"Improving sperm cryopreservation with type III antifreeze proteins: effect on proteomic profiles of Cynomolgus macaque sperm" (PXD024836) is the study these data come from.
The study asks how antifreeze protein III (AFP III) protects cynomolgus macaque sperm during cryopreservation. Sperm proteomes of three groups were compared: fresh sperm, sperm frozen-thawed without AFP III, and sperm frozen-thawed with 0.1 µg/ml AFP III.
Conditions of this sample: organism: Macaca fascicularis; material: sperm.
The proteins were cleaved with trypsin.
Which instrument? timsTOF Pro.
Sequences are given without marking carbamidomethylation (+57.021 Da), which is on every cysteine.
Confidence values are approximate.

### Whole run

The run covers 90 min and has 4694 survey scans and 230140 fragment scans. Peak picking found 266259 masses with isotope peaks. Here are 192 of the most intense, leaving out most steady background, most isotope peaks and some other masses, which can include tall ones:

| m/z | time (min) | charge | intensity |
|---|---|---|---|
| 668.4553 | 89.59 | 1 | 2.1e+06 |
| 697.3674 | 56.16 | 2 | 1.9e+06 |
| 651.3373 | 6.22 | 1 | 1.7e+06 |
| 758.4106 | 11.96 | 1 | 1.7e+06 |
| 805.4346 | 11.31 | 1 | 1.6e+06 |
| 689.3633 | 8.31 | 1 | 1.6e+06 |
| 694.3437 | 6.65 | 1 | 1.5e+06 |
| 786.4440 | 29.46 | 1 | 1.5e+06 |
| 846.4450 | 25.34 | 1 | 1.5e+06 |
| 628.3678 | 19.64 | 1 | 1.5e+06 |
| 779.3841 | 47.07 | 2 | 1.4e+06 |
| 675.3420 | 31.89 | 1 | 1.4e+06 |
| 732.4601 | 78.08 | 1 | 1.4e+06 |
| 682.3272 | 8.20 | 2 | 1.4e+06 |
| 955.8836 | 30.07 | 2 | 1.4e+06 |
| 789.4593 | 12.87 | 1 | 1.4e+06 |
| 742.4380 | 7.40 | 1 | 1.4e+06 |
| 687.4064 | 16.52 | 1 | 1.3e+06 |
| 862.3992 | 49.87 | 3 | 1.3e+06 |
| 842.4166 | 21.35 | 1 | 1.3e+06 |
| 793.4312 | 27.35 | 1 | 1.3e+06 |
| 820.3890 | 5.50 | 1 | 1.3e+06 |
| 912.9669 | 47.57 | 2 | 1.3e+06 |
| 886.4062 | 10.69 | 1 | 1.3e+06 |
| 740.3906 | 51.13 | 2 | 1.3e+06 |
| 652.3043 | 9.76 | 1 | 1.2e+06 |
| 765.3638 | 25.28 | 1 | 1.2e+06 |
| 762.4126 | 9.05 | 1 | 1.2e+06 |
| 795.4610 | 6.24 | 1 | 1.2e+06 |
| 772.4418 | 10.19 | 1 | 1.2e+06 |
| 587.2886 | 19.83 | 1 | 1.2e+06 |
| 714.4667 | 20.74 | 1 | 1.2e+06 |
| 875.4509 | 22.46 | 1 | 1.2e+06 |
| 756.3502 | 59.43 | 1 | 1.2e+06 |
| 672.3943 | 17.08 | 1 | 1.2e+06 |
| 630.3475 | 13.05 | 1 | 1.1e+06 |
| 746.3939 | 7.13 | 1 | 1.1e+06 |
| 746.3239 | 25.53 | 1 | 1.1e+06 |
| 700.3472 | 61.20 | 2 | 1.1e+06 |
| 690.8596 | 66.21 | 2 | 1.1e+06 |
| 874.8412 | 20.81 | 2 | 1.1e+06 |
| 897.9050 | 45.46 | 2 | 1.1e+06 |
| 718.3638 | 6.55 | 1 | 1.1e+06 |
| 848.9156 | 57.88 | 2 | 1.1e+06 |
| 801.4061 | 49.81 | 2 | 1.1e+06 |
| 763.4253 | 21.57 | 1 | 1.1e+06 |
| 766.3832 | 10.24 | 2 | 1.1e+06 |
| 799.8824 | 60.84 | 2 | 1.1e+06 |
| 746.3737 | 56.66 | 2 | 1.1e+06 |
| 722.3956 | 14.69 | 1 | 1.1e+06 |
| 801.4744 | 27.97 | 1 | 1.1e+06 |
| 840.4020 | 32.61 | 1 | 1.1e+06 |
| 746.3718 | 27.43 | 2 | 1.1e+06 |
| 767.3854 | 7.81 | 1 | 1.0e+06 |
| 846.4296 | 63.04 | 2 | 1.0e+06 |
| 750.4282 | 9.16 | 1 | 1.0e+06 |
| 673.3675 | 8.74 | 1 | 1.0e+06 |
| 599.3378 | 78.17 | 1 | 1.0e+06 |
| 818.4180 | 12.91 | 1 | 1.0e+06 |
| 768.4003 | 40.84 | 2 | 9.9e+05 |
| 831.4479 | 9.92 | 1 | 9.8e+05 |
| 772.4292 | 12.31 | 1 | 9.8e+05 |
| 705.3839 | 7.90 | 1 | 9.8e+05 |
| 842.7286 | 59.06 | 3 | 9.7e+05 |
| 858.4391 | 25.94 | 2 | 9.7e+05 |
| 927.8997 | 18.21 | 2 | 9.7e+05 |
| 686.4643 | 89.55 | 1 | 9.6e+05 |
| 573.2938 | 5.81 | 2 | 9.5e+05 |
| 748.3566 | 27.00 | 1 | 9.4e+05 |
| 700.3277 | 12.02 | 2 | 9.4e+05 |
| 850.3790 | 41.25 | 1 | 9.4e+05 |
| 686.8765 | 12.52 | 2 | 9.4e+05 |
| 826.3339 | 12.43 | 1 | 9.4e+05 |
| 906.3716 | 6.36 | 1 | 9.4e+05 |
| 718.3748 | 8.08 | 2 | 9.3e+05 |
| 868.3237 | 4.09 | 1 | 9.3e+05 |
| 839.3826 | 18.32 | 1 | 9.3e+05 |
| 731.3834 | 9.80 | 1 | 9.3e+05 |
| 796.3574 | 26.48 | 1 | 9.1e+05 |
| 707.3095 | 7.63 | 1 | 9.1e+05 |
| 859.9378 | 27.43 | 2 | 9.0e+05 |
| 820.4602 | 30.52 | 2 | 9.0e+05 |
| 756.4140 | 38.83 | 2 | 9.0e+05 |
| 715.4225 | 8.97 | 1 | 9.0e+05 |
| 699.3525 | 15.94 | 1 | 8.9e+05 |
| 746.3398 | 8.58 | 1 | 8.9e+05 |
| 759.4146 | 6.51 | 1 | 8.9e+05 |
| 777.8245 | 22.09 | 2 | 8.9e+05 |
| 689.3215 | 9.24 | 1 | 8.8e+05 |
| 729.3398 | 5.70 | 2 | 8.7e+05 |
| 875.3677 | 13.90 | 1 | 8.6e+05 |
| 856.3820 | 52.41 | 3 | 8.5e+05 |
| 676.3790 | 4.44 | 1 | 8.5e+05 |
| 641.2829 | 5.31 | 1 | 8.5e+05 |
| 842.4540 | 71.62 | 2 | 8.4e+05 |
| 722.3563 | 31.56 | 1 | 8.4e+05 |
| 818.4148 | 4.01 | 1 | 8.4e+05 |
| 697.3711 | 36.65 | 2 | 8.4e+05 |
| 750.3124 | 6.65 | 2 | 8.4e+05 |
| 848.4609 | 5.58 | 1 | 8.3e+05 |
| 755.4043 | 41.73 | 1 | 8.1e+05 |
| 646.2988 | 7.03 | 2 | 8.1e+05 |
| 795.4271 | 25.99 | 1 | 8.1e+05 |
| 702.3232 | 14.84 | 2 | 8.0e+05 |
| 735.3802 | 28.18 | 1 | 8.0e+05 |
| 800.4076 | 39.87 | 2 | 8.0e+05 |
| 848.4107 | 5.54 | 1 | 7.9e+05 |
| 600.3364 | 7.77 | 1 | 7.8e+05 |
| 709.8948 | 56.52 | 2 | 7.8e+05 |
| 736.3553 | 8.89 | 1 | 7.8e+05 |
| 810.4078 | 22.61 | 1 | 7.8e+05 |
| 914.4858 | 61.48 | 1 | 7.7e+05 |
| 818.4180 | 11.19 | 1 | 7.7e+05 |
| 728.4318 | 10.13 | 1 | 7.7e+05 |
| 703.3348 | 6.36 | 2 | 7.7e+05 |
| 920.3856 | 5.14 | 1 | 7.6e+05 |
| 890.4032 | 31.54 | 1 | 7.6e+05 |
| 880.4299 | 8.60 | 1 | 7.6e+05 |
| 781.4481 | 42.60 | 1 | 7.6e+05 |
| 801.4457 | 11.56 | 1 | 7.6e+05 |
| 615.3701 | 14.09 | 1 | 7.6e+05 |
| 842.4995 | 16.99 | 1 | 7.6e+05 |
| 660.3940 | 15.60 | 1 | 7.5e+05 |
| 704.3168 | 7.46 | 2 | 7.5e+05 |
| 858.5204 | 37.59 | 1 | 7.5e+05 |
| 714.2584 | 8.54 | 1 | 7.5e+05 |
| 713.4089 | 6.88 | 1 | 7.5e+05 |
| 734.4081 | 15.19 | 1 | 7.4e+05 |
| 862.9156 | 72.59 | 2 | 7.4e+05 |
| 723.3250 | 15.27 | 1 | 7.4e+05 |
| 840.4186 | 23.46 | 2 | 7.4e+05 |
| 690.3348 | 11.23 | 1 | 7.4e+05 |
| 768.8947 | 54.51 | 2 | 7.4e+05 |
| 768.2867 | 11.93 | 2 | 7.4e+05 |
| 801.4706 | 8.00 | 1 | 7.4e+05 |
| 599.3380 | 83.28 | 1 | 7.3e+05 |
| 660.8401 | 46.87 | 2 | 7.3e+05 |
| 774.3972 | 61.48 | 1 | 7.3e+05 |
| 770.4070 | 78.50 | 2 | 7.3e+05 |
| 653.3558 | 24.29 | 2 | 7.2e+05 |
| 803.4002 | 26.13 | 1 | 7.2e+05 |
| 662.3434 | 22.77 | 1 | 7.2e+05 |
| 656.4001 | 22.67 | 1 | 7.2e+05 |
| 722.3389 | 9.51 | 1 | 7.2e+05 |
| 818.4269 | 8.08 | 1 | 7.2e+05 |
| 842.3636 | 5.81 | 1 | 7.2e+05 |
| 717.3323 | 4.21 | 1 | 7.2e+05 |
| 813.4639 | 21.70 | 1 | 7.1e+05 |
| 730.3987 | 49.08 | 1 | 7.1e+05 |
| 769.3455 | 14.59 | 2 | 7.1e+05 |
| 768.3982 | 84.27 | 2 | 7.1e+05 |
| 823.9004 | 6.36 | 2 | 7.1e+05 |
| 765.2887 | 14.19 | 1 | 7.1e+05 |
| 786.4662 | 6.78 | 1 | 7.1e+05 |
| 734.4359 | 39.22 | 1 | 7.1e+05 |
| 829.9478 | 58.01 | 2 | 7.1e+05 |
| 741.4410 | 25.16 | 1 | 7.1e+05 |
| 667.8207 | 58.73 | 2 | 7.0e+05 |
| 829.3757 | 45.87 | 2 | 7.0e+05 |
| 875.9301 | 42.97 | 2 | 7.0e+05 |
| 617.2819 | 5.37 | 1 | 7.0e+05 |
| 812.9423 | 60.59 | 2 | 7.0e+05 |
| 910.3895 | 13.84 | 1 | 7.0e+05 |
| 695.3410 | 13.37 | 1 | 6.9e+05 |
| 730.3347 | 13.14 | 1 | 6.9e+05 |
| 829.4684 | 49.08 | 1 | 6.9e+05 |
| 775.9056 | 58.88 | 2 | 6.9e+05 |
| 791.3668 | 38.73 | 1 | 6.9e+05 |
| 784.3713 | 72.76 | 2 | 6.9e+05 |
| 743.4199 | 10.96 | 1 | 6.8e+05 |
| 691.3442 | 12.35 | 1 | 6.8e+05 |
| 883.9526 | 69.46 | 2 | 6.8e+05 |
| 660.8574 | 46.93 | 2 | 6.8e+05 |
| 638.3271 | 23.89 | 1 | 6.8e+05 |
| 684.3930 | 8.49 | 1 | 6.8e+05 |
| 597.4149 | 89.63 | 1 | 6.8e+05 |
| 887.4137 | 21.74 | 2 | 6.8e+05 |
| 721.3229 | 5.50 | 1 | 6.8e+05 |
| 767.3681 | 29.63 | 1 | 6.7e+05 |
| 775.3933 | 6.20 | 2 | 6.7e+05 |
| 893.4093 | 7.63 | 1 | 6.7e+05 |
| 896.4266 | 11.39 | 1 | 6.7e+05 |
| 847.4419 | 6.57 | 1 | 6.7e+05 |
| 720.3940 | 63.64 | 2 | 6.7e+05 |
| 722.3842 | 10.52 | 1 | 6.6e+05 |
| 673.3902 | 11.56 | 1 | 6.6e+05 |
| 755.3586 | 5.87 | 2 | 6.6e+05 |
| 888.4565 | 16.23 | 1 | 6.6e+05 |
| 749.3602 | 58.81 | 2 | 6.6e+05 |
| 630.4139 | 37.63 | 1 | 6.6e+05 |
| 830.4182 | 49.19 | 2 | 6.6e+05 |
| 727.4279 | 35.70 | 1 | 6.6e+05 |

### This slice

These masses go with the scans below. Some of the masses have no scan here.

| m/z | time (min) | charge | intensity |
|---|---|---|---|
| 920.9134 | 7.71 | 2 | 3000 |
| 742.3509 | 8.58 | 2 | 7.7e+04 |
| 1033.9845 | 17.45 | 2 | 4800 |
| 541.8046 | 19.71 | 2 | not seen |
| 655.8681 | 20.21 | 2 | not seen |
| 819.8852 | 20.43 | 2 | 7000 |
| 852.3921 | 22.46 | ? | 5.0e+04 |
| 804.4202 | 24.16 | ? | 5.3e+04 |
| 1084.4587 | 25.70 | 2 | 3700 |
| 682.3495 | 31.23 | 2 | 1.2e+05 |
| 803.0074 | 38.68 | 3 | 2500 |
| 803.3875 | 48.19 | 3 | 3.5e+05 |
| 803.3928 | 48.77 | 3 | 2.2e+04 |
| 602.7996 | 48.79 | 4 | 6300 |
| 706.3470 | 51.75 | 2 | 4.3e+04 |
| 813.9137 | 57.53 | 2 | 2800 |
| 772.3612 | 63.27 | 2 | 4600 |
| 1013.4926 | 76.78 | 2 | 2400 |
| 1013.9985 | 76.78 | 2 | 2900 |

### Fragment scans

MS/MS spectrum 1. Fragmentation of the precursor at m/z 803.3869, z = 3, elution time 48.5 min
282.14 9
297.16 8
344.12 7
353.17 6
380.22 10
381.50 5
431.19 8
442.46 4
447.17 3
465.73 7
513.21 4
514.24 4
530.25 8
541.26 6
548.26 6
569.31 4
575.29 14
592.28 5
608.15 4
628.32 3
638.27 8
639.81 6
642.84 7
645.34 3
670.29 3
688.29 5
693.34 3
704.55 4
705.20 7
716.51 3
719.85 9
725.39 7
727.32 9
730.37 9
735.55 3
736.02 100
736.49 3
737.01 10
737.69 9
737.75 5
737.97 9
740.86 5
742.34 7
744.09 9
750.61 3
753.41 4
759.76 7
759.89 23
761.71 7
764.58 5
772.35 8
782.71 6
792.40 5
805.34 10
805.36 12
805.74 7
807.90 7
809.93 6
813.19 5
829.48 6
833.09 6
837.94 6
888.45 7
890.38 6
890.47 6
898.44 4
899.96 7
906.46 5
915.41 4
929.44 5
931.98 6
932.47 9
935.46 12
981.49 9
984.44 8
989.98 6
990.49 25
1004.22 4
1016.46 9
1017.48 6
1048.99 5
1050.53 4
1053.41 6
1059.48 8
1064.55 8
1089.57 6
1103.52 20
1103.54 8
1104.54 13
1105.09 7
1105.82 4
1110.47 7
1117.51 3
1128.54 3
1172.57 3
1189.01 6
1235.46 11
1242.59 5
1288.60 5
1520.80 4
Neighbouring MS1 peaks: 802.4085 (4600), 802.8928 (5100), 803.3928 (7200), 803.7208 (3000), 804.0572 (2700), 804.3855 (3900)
Annotated peaks: 592.28 y5 | 792.40 y7 | 929.44 y8 | 642.84 y11++ | 759.89 y13++ | 837.94 y15++ | 888.45 y16++ | 931.98 y17++ | 1103.54 y20++ | 736.02 y20+++ | 431.19 b4 | 890.38 b9 | 1117.51 b21++ | 282.14 b3-H2O | 899.96 b17-H2O++
Best match: TTPMDSTGVPHILEHTVLCGSR (90%)

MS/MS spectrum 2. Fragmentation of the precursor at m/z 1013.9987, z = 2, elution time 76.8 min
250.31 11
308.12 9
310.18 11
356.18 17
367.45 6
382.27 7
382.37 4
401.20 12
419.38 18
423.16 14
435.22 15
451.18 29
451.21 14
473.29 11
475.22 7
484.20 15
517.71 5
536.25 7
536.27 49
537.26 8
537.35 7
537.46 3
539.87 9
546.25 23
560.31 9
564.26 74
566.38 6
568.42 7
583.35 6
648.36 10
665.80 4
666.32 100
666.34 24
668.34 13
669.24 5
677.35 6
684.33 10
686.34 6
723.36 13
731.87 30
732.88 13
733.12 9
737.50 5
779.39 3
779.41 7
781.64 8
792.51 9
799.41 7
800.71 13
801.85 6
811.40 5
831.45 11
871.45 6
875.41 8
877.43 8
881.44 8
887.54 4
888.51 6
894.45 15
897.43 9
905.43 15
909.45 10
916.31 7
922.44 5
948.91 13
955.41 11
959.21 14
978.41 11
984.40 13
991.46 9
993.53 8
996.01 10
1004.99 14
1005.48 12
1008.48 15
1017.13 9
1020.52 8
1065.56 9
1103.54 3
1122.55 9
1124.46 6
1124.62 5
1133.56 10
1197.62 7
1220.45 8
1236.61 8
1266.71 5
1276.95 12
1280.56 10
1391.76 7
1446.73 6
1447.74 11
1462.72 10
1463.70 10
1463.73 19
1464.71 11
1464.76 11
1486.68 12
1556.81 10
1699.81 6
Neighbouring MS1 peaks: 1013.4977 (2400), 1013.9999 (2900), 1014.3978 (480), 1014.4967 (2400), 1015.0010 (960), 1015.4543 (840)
Annotated peaks: 310.18 y2 | 666.32 y5 | 779.41 y6 | 894.45 y7 | 1008.48 y8 | 1462.72 y12 | 731.87 y12++ | 881.44 y15++ | 451.18 b4 | 564.26 b5 | 905.43 b8 | 1556.81 b14 | 991.46 y8-NH3 | 1103.54 y9-H2O | 723.36 y12-NH3++ | 546.25 b5-H2O | 1699.81 b15-NH3 | 536.27 a5 | 1004.99 precursor-NH3++ | 401.20 int TADI | 1463.73 y12 13C
Best match: YTADIPMLLNDIPVCYK as its M+1 isotope (99%)

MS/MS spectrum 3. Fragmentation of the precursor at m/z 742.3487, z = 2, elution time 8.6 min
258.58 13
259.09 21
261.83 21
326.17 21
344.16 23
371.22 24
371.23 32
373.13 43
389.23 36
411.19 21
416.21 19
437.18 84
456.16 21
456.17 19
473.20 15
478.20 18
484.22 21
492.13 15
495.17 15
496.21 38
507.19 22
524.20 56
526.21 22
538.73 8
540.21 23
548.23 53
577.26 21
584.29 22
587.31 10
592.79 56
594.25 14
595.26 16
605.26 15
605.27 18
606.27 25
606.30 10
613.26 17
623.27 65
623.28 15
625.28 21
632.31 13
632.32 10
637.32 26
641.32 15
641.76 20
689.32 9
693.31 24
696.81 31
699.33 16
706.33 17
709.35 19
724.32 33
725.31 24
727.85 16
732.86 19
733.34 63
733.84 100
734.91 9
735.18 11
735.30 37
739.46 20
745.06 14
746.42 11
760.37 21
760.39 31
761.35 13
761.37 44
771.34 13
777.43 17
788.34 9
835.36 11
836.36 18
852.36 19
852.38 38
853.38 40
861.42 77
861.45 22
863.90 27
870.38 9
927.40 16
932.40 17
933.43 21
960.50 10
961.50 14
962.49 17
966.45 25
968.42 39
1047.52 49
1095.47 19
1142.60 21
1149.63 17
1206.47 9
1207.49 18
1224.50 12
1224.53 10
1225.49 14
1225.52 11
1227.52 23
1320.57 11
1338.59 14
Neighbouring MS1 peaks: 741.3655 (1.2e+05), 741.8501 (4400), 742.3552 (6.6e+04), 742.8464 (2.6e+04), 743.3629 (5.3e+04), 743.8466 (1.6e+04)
Annotated peaks: -
Best match: no reliable match

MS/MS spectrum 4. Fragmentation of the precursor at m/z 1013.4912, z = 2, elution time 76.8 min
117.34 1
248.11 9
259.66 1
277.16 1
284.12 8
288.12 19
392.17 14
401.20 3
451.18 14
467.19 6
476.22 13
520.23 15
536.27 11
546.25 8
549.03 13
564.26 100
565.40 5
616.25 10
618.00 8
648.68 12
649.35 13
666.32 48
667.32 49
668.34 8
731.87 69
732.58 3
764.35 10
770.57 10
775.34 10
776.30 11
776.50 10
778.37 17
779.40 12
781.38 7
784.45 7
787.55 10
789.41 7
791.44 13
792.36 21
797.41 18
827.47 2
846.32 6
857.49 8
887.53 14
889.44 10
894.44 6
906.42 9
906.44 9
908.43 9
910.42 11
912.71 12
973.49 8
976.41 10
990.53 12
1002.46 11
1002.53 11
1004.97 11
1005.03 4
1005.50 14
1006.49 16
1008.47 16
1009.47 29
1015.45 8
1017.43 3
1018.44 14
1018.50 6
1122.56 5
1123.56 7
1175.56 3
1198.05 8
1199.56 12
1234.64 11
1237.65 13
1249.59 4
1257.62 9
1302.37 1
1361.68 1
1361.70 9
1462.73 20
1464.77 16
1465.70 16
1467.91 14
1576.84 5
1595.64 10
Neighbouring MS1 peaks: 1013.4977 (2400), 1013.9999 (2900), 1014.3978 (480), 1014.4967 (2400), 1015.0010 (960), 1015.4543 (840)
Annotated peaks: 666.32 y5 | 779.40 y6 | 894.44 y7 | 1008.47 y8 | 1234.64 y10 | 1462.73 y12 | 731.87 y12++ | 451.18 b4 | 564.26 b5 | 792.36 b7 | 546.25 b5-H2O | 1004.97 precursor-NH3++ | 288.12 int TAD | 401.20 int TADI
Best match: YTADIPMLLNDIPVCYK (90%)

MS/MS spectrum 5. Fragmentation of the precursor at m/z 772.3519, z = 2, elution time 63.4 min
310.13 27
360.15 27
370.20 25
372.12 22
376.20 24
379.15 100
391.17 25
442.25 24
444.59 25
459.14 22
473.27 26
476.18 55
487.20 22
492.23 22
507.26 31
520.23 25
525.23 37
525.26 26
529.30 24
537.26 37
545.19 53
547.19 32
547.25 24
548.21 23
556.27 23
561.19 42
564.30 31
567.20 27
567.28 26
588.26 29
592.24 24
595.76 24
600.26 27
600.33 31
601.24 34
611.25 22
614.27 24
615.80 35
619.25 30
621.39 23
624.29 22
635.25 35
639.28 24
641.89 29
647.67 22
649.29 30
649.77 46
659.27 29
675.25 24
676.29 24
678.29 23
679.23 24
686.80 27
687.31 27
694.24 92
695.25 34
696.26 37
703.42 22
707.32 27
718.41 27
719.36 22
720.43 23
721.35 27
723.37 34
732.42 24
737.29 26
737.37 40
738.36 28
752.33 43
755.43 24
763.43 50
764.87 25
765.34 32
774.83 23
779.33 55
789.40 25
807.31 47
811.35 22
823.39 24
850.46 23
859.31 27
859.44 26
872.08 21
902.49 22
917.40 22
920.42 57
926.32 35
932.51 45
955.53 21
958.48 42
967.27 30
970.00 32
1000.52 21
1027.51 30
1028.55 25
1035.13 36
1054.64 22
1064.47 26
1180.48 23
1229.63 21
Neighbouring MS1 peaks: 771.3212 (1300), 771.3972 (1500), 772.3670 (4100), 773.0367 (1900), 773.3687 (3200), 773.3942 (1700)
Annotated peaks: 537.26 y5 | 624.29 y6 | 737.37 y7 | 850.46 y8 | 476.18 b4 | 694.24 b6 | 920.42 b8 | 1064.47 b10 | 520.23 y5-NH3 | 719.36 y7-H2O | 459.14 b4-NH3 | 545.19 b5-H2O
Best match: SQMESMLISGYALN (85%)

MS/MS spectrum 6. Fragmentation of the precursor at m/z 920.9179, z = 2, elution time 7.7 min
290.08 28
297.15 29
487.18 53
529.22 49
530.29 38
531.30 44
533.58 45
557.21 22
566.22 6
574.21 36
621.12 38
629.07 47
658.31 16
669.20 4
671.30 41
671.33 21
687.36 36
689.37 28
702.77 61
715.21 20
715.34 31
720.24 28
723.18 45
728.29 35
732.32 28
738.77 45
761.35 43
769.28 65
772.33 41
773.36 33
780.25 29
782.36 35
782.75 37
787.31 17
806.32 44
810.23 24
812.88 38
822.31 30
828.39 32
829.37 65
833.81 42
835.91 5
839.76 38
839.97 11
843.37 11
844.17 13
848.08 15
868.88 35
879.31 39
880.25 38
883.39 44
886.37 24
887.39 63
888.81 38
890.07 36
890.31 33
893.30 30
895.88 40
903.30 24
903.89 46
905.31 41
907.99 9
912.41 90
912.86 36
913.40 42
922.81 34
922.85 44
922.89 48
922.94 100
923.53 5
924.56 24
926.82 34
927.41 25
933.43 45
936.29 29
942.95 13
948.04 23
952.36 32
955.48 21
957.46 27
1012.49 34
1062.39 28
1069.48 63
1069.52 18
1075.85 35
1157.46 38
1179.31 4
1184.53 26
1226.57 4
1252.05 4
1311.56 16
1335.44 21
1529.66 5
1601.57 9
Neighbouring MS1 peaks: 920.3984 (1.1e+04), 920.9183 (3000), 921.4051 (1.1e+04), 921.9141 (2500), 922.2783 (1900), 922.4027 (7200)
Annotated peaks: 530.29 y6 | 761.35 y8 | 955.48 y10 | 1012.49 y11 | 1069.52 y12 | 1184.53 y13 | 828.39 y17++ | 772.33 b7 | 829.37 b8 | 1311.56 b13 | 912.41 precursor-NH3++
Best match: NAKDEVDGGPPCAPGGTAK (70%)

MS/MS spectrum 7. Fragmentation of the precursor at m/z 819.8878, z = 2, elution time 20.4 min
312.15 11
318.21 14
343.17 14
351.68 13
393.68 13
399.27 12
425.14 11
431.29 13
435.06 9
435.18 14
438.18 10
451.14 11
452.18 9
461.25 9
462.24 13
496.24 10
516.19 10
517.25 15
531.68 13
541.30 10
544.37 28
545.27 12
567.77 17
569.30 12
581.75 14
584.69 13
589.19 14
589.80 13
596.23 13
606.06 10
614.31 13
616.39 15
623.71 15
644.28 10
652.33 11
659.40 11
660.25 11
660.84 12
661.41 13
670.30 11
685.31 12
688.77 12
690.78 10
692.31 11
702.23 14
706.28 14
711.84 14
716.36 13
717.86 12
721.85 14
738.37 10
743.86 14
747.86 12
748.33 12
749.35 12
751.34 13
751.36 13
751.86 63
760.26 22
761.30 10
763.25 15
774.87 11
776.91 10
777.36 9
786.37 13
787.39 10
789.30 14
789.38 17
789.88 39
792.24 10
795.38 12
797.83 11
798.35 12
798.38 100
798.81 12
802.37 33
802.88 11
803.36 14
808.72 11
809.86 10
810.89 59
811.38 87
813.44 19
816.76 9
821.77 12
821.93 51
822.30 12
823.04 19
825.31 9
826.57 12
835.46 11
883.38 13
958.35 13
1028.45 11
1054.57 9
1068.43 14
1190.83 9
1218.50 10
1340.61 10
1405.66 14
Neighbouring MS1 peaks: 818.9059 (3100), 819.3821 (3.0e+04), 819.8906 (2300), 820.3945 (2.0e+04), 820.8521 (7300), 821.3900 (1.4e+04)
Annotated peaks: 431.29 y3 | 544.37 y4 | 659.40 y5 | 751.36 y12++ | 596.23 b10-NH3++ | 810.89 precursor-H2O++ | 811.38 precursor-NH3++
Best match: HPESWNNDDILKK[+43.0058] (20%); HPESWNNDDILK[+43.0058]K (5%)
The doubt is over which residue is modified.

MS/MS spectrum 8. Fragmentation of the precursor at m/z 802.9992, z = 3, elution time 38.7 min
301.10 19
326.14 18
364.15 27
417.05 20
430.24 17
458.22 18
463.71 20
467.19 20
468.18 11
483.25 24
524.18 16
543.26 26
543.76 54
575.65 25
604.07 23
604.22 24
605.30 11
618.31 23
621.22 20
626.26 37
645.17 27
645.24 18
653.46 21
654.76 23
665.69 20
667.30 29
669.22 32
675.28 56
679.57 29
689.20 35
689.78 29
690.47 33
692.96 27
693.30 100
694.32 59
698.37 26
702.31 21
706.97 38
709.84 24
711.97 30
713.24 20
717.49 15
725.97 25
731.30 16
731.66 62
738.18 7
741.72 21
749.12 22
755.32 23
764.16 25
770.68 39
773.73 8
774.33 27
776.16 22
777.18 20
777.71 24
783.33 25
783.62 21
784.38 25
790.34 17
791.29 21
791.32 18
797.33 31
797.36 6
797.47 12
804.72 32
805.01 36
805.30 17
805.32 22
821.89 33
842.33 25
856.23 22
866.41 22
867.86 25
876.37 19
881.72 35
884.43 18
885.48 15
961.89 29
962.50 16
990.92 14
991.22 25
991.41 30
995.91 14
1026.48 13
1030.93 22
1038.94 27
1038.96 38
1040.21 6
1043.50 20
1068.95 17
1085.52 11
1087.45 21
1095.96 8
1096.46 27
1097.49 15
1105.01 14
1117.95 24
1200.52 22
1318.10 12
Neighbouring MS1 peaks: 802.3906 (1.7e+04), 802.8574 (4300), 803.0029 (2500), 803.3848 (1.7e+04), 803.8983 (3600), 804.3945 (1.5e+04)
Annotated peaks: 698.37 y5 | 884.43 y7 | 1085.52 y9 | 543.26 y9++ | 1200.52 y10 | 783.33 y13++ | 876.37 y14++ | 961.89 y16++ | 1038.96 y18++ | 711.97 y19+++ | 1095.96 y20++ | 842.33 b9 | 866.41 y7-H2O | 693.30 y12-NH3++ | 774.33 y13-H2O++ | 867.86 y14-NH3++ | 1087.45 y20-NH3++ | 467.19 b6-H2O | 797.33 precursor-NH3+++
Best match: SEGGPGGNWYAMDNSGEHVTWR (90%)

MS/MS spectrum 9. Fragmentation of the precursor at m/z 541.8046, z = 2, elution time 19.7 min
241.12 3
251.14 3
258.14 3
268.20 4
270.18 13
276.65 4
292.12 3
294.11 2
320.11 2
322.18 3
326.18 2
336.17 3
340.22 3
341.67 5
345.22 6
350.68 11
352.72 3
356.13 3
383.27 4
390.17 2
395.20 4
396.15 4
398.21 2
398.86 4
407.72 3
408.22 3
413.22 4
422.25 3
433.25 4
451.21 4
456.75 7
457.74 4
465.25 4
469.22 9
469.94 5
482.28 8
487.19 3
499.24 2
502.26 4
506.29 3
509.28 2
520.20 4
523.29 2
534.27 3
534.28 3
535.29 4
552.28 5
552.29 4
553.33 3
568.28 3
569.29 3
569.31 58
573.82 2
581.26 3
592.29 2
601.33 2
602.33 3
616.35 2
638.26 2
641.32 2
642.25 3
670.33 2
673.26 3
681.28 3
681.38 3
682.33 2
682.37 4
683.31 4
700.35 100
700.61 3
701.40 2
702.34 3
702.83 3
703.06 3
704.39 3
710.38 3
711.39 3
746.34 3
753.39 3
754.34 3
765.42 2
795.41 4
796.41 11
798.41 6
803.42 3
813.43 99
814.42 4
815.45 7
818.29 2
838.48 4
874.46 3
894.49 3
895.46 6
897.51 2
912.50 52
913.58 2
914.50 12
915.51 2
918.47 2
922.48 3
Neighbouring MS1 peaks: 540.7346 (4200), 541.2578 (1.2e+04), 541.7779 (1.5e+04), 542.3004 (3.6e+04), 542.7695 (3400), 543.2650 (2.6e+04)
Annotated peaks: 345.22 y3 | 482.28 y4 | 569.31 y5 | 700.35 y6 | 350.68 y6++ | 813.43 y7 | 912.50 y8 | 456.75 y8++ | 506.29 y9++ | 270.18 b3 | 383.27 b4 | 601.33 b6 | 465.25 y4-NH3 | 552.29 y5-NH3 | 276.65 y5-NH3++ | 682.33 y6-H2O | 683.31 y6-NH3 | 341.67 y6-H2O++ | 795.41 y7-H2O | 796.41 y7-NH3 | 398.21 y7-H2O++ | 894.49 y8-H2O | 895.46 y8-NH3 | 356.13 int MSH | 395.20 int SHLG | 469.22 int LMSH
Best match: AVVLMSHLGR (99%)

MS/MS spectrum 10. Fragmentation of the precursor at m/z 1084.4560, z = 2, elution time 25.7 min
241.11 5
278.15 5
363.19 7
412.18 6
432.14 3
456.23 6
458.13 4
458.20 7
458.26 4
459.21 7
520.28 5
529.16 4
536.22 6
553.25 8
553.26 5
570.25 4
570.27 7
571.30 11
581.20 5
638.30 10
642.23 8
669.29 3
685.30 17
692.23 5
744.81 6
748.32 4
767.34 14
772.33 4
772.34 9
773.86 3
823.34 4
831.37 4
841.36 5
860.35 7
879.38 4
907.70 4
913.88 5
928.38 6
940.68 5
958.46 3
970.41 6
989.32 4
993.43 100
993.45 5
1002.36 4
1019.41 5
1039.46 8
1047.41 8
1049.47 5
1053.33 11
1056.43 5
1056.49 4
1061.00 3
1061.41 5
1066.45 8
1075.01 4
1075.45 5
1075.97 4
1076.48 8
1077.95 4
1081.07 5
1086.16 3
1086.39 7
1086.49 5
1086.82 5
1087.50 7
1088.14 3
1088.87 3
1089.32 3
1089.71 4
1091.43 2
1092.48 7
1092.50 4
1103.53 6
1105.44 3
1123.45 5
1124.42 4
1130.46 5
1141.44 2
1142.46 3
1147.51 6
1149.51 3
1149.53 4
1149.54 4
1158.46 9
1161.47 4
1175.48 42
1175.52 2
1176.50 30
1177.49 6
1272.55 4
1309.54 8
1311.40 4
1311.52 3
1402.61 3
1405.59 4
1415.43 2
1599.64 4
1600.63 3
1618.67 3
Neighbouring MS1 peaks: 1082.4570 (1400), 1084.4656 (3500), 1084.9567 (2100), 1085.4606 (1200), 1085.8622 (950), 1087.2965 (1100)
Annotated peaks: 363.19 y3 | 638.30 y6 | 767.34 y7 | 993.43 y9 | 1092.50 y10 | 1149.53 y11 | 1309.54 y12 | 685.30 b6 | 772.34 b7 | 1019.41 b9 | 1175.52 b11 | 1272.55 b12 | 553.26 b5-NH3 | 841.36 b8-H2O | 1158.46 b11-NH3 | 1599.64 b15-H2O | 1600.63 b15-NH3 | 1075.45 precursor-H2O++ | 1075.97 precursor-NH3++
Best match: NDLNLDSSCGVPEESTSSEK (99%)

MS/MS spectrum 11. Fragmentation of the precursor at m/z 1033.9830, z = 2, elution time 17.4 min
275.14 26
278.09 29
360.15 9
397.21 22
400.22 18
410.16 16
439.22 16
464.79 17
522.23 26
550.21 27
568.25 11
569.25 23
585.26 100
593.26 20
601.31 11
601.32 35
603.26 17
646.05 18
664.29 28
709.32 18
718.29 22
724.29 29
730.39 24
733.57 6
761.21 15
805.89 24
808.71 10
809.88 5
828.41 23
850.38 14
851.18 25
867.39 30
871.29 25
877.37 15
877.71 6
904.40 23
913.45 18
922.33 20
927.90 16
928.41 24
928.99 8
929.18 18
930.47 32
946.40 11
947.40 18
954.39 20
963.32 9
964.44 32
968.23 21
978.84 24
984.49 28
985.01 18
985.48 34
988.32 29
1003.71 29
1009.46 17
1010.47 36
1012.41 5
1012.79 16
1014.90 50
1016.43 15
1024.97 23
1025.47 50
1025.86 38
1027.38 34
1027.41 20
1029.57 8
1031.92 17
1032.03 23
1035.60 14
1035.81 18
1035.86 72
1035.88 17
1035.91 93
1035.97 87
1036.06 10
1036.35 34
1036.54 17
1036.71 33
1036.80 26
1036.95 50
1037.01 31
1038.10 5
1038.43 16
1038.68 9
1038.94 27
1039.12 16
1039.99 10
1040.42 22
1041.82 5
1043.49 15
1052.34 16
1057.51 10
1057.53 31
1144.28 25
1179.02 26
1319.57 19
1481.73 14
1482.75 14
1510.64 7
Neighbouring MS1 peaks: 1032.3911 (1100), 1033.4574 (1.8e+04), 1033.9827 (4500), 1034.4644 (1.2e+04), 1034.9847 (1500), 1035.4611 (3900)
Annotated peaks: -
Best match: none found

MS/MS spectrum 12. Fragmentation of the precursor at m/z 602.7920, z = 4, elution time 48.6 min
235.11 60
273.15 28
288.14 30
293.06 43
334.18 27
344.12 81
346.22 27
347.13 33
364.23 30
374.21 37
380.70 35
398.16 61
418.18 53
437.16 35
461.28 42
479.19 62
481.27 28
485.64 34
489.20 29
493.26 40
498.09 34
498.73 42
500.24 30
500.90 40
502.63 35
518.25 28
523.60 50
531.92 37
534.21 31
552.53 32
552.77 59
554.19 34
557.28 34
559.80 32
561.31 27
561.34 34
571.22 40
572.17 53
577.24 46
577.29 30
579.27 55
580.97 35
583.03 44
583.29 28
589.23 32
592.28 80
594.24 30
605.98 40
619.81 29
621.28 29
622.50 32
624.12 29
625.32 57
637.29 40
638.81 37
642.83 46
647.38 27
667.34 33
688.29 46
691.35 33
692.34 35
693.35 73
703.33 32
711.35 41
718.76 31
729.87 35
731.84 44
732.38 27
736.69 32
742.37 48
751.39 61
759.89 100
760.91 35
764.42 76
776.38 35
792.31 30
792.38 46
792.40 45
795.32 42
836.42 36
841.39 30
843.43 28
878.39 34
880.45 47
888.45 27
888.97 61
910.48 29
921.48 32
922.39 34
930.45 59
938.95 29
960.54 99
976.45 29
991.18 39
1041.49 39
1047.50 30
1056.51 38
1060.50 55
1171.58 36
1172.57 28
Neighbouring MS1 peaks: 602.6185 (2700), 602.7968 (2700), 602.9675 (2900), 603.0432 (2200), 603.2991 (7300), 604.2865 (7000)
The same neutral mass as scan 1, at another charge and at about the same time. Recurring here: scan 1's y5, y7, y11++, y13++ and y16++.
Annotated peaks: 592.28 y5 | 691.35 y6 | 792.40 y7 | 1171.58 y10 | 642.83 y11++ | 759.89 y13++ | 888.45 y16++ | 577.29 y10-H2O++
Best match: TTPMDSTGVPHILEHTVLCGSR (90%)

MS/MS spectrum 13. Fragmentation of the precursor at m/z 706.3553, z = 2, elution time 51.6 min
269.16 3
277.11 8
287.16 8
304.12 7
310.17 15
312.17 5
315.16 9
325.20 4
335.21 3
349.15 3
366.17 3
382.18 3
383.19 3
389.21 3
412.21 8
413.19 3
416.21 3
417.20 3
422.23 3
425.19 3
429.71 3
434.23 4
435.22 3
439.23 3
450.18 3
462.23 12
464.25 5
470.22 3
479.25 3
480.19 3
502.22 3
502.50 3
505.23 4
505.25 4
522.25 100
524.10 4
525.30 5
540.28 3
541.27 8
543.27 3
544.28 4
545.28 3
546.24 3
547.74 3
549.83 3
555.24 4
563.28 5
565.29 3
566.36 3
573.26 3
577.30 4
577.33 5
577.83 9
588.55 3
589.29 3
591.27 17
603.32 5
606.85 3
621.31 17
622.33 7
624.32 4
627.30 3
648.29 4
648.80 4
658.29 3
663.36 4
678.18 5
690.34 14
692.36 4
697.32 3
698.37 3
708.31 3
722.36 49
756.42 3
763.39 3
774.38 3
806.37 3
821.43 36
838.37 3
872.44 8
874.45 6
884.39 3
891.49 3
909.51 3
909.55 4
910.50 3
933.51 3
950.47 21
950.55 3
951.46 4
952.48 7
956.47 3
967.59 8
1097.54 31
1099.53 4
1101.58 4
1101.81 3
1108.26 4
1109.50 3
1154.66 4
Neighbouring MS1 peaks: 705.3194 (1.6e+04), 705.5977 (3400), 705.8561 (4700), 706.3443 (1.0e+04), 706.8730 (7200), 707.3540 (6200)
Annotated peaks: 310.17 y2 | 425.19 y3 | 522.25 y4 | 621.31 y5 | 722.36 y6 | 821.43 y7 | 950.47 y8 | 1097.54 y9 | 315.16 b4 | 462.23 b5 | 591.27 b6 | 690.34 b7 | 505.23 y4-NH3 | 573.26 b6-H2O | 872.44 b9-H2O | 434.23 a5 | 563.28 a6
Best match: SGGLFEVTVPDYK (99%)

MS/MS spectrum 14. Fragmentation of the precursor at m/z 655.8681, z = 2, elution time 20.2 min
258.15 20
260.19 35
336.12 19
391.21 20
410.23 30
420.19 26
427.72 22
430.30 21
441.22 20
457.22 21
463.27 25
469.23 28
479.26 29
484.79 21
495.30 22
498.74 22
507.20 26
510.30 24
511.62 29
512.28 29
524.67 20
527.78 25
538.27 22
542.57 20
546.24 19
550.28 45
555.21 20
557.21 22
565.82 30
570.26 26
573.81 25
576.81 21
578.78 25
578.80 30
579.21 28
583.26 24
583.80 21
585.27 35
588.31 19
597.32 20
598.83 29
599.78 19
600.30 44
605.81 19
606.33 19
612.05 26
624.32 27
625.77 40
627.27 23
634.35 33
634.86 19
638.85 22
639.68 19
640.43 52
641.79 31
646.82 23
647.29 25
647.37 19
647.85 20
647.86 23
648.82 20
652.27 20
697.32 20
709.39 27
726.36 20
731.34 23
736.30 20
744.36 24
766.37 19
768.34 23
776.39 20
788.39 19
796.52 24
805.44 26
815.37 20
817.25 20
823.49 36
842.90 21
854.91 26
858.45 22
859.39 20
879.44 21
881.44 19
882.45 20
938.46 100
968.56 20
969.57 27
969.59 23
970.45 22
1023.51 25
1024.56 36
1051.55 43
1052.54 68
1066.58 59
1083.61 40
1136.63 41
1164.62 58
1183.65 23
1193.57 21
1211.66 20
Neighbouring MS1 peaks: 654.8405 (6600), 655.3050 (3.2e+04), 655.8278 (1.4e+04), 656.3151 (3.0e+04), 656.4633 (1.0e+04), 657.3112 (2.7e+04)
Annotated peaks: 260.19 y2 | 430.30 y4 | 640.43 y6 | 484.79 y9++ | 1083.61 y10 | 1211.66 y11 | 606.33 y11++ | 881.44 b8 | 441.22 b8++ | 938.46 b9 | 1051.55 b10 | 1164.62 b11 | 1066.58 y10-NH3 | 597.32 y11-H2O++ | 573.81 b11-H2O++ | 1136.63 a11
Best match: VQDGDRPLGILK (99%)

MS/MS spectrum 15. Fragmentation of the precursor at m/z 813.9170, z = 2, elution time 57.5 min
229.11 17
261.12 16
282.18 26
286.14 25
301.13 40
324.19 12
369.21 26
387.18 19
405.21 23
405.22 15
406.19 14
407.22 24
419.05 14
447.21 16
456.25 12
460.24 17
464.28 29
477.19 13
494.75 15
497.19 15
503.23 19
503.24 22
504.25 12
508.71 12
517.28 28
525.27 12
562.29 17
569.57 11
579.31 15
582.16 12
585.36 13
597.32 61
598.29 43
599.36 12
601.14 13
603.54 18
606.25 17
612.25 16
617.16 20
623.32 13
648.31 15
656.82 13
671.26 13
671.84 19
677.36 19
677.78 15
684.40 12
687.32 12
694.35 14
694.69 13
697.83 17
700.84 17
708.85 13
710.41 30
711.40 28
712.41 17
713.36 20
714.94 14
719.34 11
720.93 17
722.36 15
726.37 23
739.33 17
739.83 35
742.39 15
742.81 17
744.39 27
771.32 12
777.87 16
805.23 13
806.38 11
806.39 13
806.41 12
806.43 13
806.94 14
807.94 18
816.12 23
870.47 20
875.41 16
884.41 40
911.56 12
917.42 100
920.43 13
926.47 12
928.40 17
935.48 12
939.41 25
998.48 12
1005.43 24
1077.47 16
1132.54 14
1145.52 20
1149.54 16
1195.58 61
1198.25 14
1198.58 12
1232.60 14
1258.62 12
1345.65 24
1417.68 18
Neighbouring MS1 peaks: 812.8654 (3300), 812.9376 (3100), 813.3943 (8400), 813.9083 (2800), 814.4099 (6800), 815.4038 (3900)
Annotated peaks: 917.42 y8 | 1145.52 y10 | 1258.62 y11 | 1345.65 y12 | 708.85 y13++ | 282.18 b3 | 369.21 b4 | 597.32 b6 | 710.41 b7 | 464.28 b5-H2O | 579.31 b6-H2O
Best match: PIASIDIPSGWDVEK (75%)

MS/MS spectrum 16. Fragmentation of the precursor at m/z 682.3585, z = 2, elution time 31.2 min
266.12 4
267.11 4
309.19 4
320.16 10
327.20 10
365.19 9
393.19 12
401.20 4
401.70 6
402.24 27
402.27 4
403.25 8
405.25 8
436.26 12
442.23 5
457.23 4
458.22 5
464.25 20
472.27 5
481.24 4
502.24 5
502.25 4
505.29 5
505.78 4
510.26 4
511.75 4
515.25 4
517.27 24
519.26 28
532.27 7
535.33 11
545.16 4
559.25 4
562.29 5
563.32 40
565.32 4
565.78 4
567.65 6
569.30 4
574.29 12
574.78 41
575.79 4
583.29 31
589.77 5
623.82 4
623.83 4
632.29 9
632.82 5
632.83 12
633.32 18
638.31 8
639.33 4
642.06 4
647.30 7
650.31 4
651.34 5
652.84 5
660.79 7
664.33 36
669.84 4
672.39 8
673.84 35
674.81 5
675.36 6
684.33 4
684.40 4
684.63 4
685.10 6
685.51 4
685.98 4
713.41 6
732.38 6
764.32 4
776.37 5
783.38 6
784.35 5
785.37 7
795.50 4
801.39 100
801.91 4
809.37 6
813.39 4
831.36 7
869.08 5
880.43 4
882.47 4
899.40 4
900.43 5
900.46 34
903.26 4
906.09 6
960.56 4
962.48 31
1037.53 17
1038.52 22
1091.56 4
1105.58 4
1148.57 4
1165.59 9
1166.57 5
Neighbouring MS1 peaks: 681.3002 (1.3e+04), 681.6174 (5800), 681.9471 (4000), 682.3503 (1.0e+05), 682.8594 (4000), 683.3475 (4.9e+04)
Annotated peaks: 402.24 y4 | 517.27 y5 | 664.33 y6 | 801.39 y7 | 401.20 y7++ | 900.46 y8 | 1037.53 y9 | 519.26 y9++ | 1165.59 y10 | 583.29 y10++ | 632.83 y11++ | 327.20 b3 | 464.25 b4 | 563.32 b5 | 962.48 b8 | 510.26 b9++ | 647.30 y6-NH3 | 783.38 y7-H2O | 882.47 y8-H2O | 1148.57 y10-NH3 | 574.29 y10-H2O++ | 574.78 y10-NH3++ | 623.82 y11-H2O++ | 309.19 b3-H2O | 436.26 a4 | 535.33 a5 | 673.84 precursor-NH3++ | 266.12 int QH | 365.19 int VQH | 502.25 int QHVH | 1038.52 y9 13C
Best match: VVQHVHFDGLGR (99%)

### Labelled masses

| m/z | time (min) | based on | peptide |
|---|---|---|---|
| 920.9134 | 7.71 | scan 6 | NAKDEVDGGPPCAPGGTAK (uncertain) |
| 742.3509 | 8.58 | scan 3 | not assigned |
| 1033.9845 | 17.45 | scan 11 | not assigned |
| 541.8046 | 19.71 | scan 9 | AVVLMSHLGR |
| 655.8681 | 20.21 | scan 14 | VQDGDRPLGILK |
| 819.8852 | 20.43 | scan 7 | HPESWNNDDILKK[+43.0058] (only a guess) |
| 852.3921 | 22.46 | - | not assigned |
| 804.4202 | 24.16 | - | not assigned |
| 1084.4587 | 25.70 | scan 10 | NDLNLDSSCGVPEESTSSEK |
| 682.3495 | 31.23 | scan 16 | VVQHVHFDGLGR |
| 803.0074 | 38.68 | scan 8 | SEGGPGGNWYAMDNSGEHVTWR |
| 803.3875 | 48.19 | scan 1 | TTPMDSTGVPHILEHTVLCGSR |
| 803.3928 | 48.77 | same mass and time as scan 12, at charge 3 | TTPMDSTGVPHILEHTVLCGSR |
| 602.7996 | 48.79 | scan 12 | TTPMDSTGVPHILEHTVLCGSR |
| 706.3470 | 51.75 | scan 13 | SGGLFEVTVPDYK |
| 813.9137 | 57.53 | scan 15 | PIASIDIPSGWDVEK (uncertain) |
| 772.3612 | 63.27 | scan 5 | SQMESMLISGYALN |
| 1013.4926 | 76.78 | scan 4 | YTADIPMLLNDIPVCYK |
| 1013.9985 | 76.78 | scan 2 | YTADIPMLLNDIPVCYK as its M+1 isotope |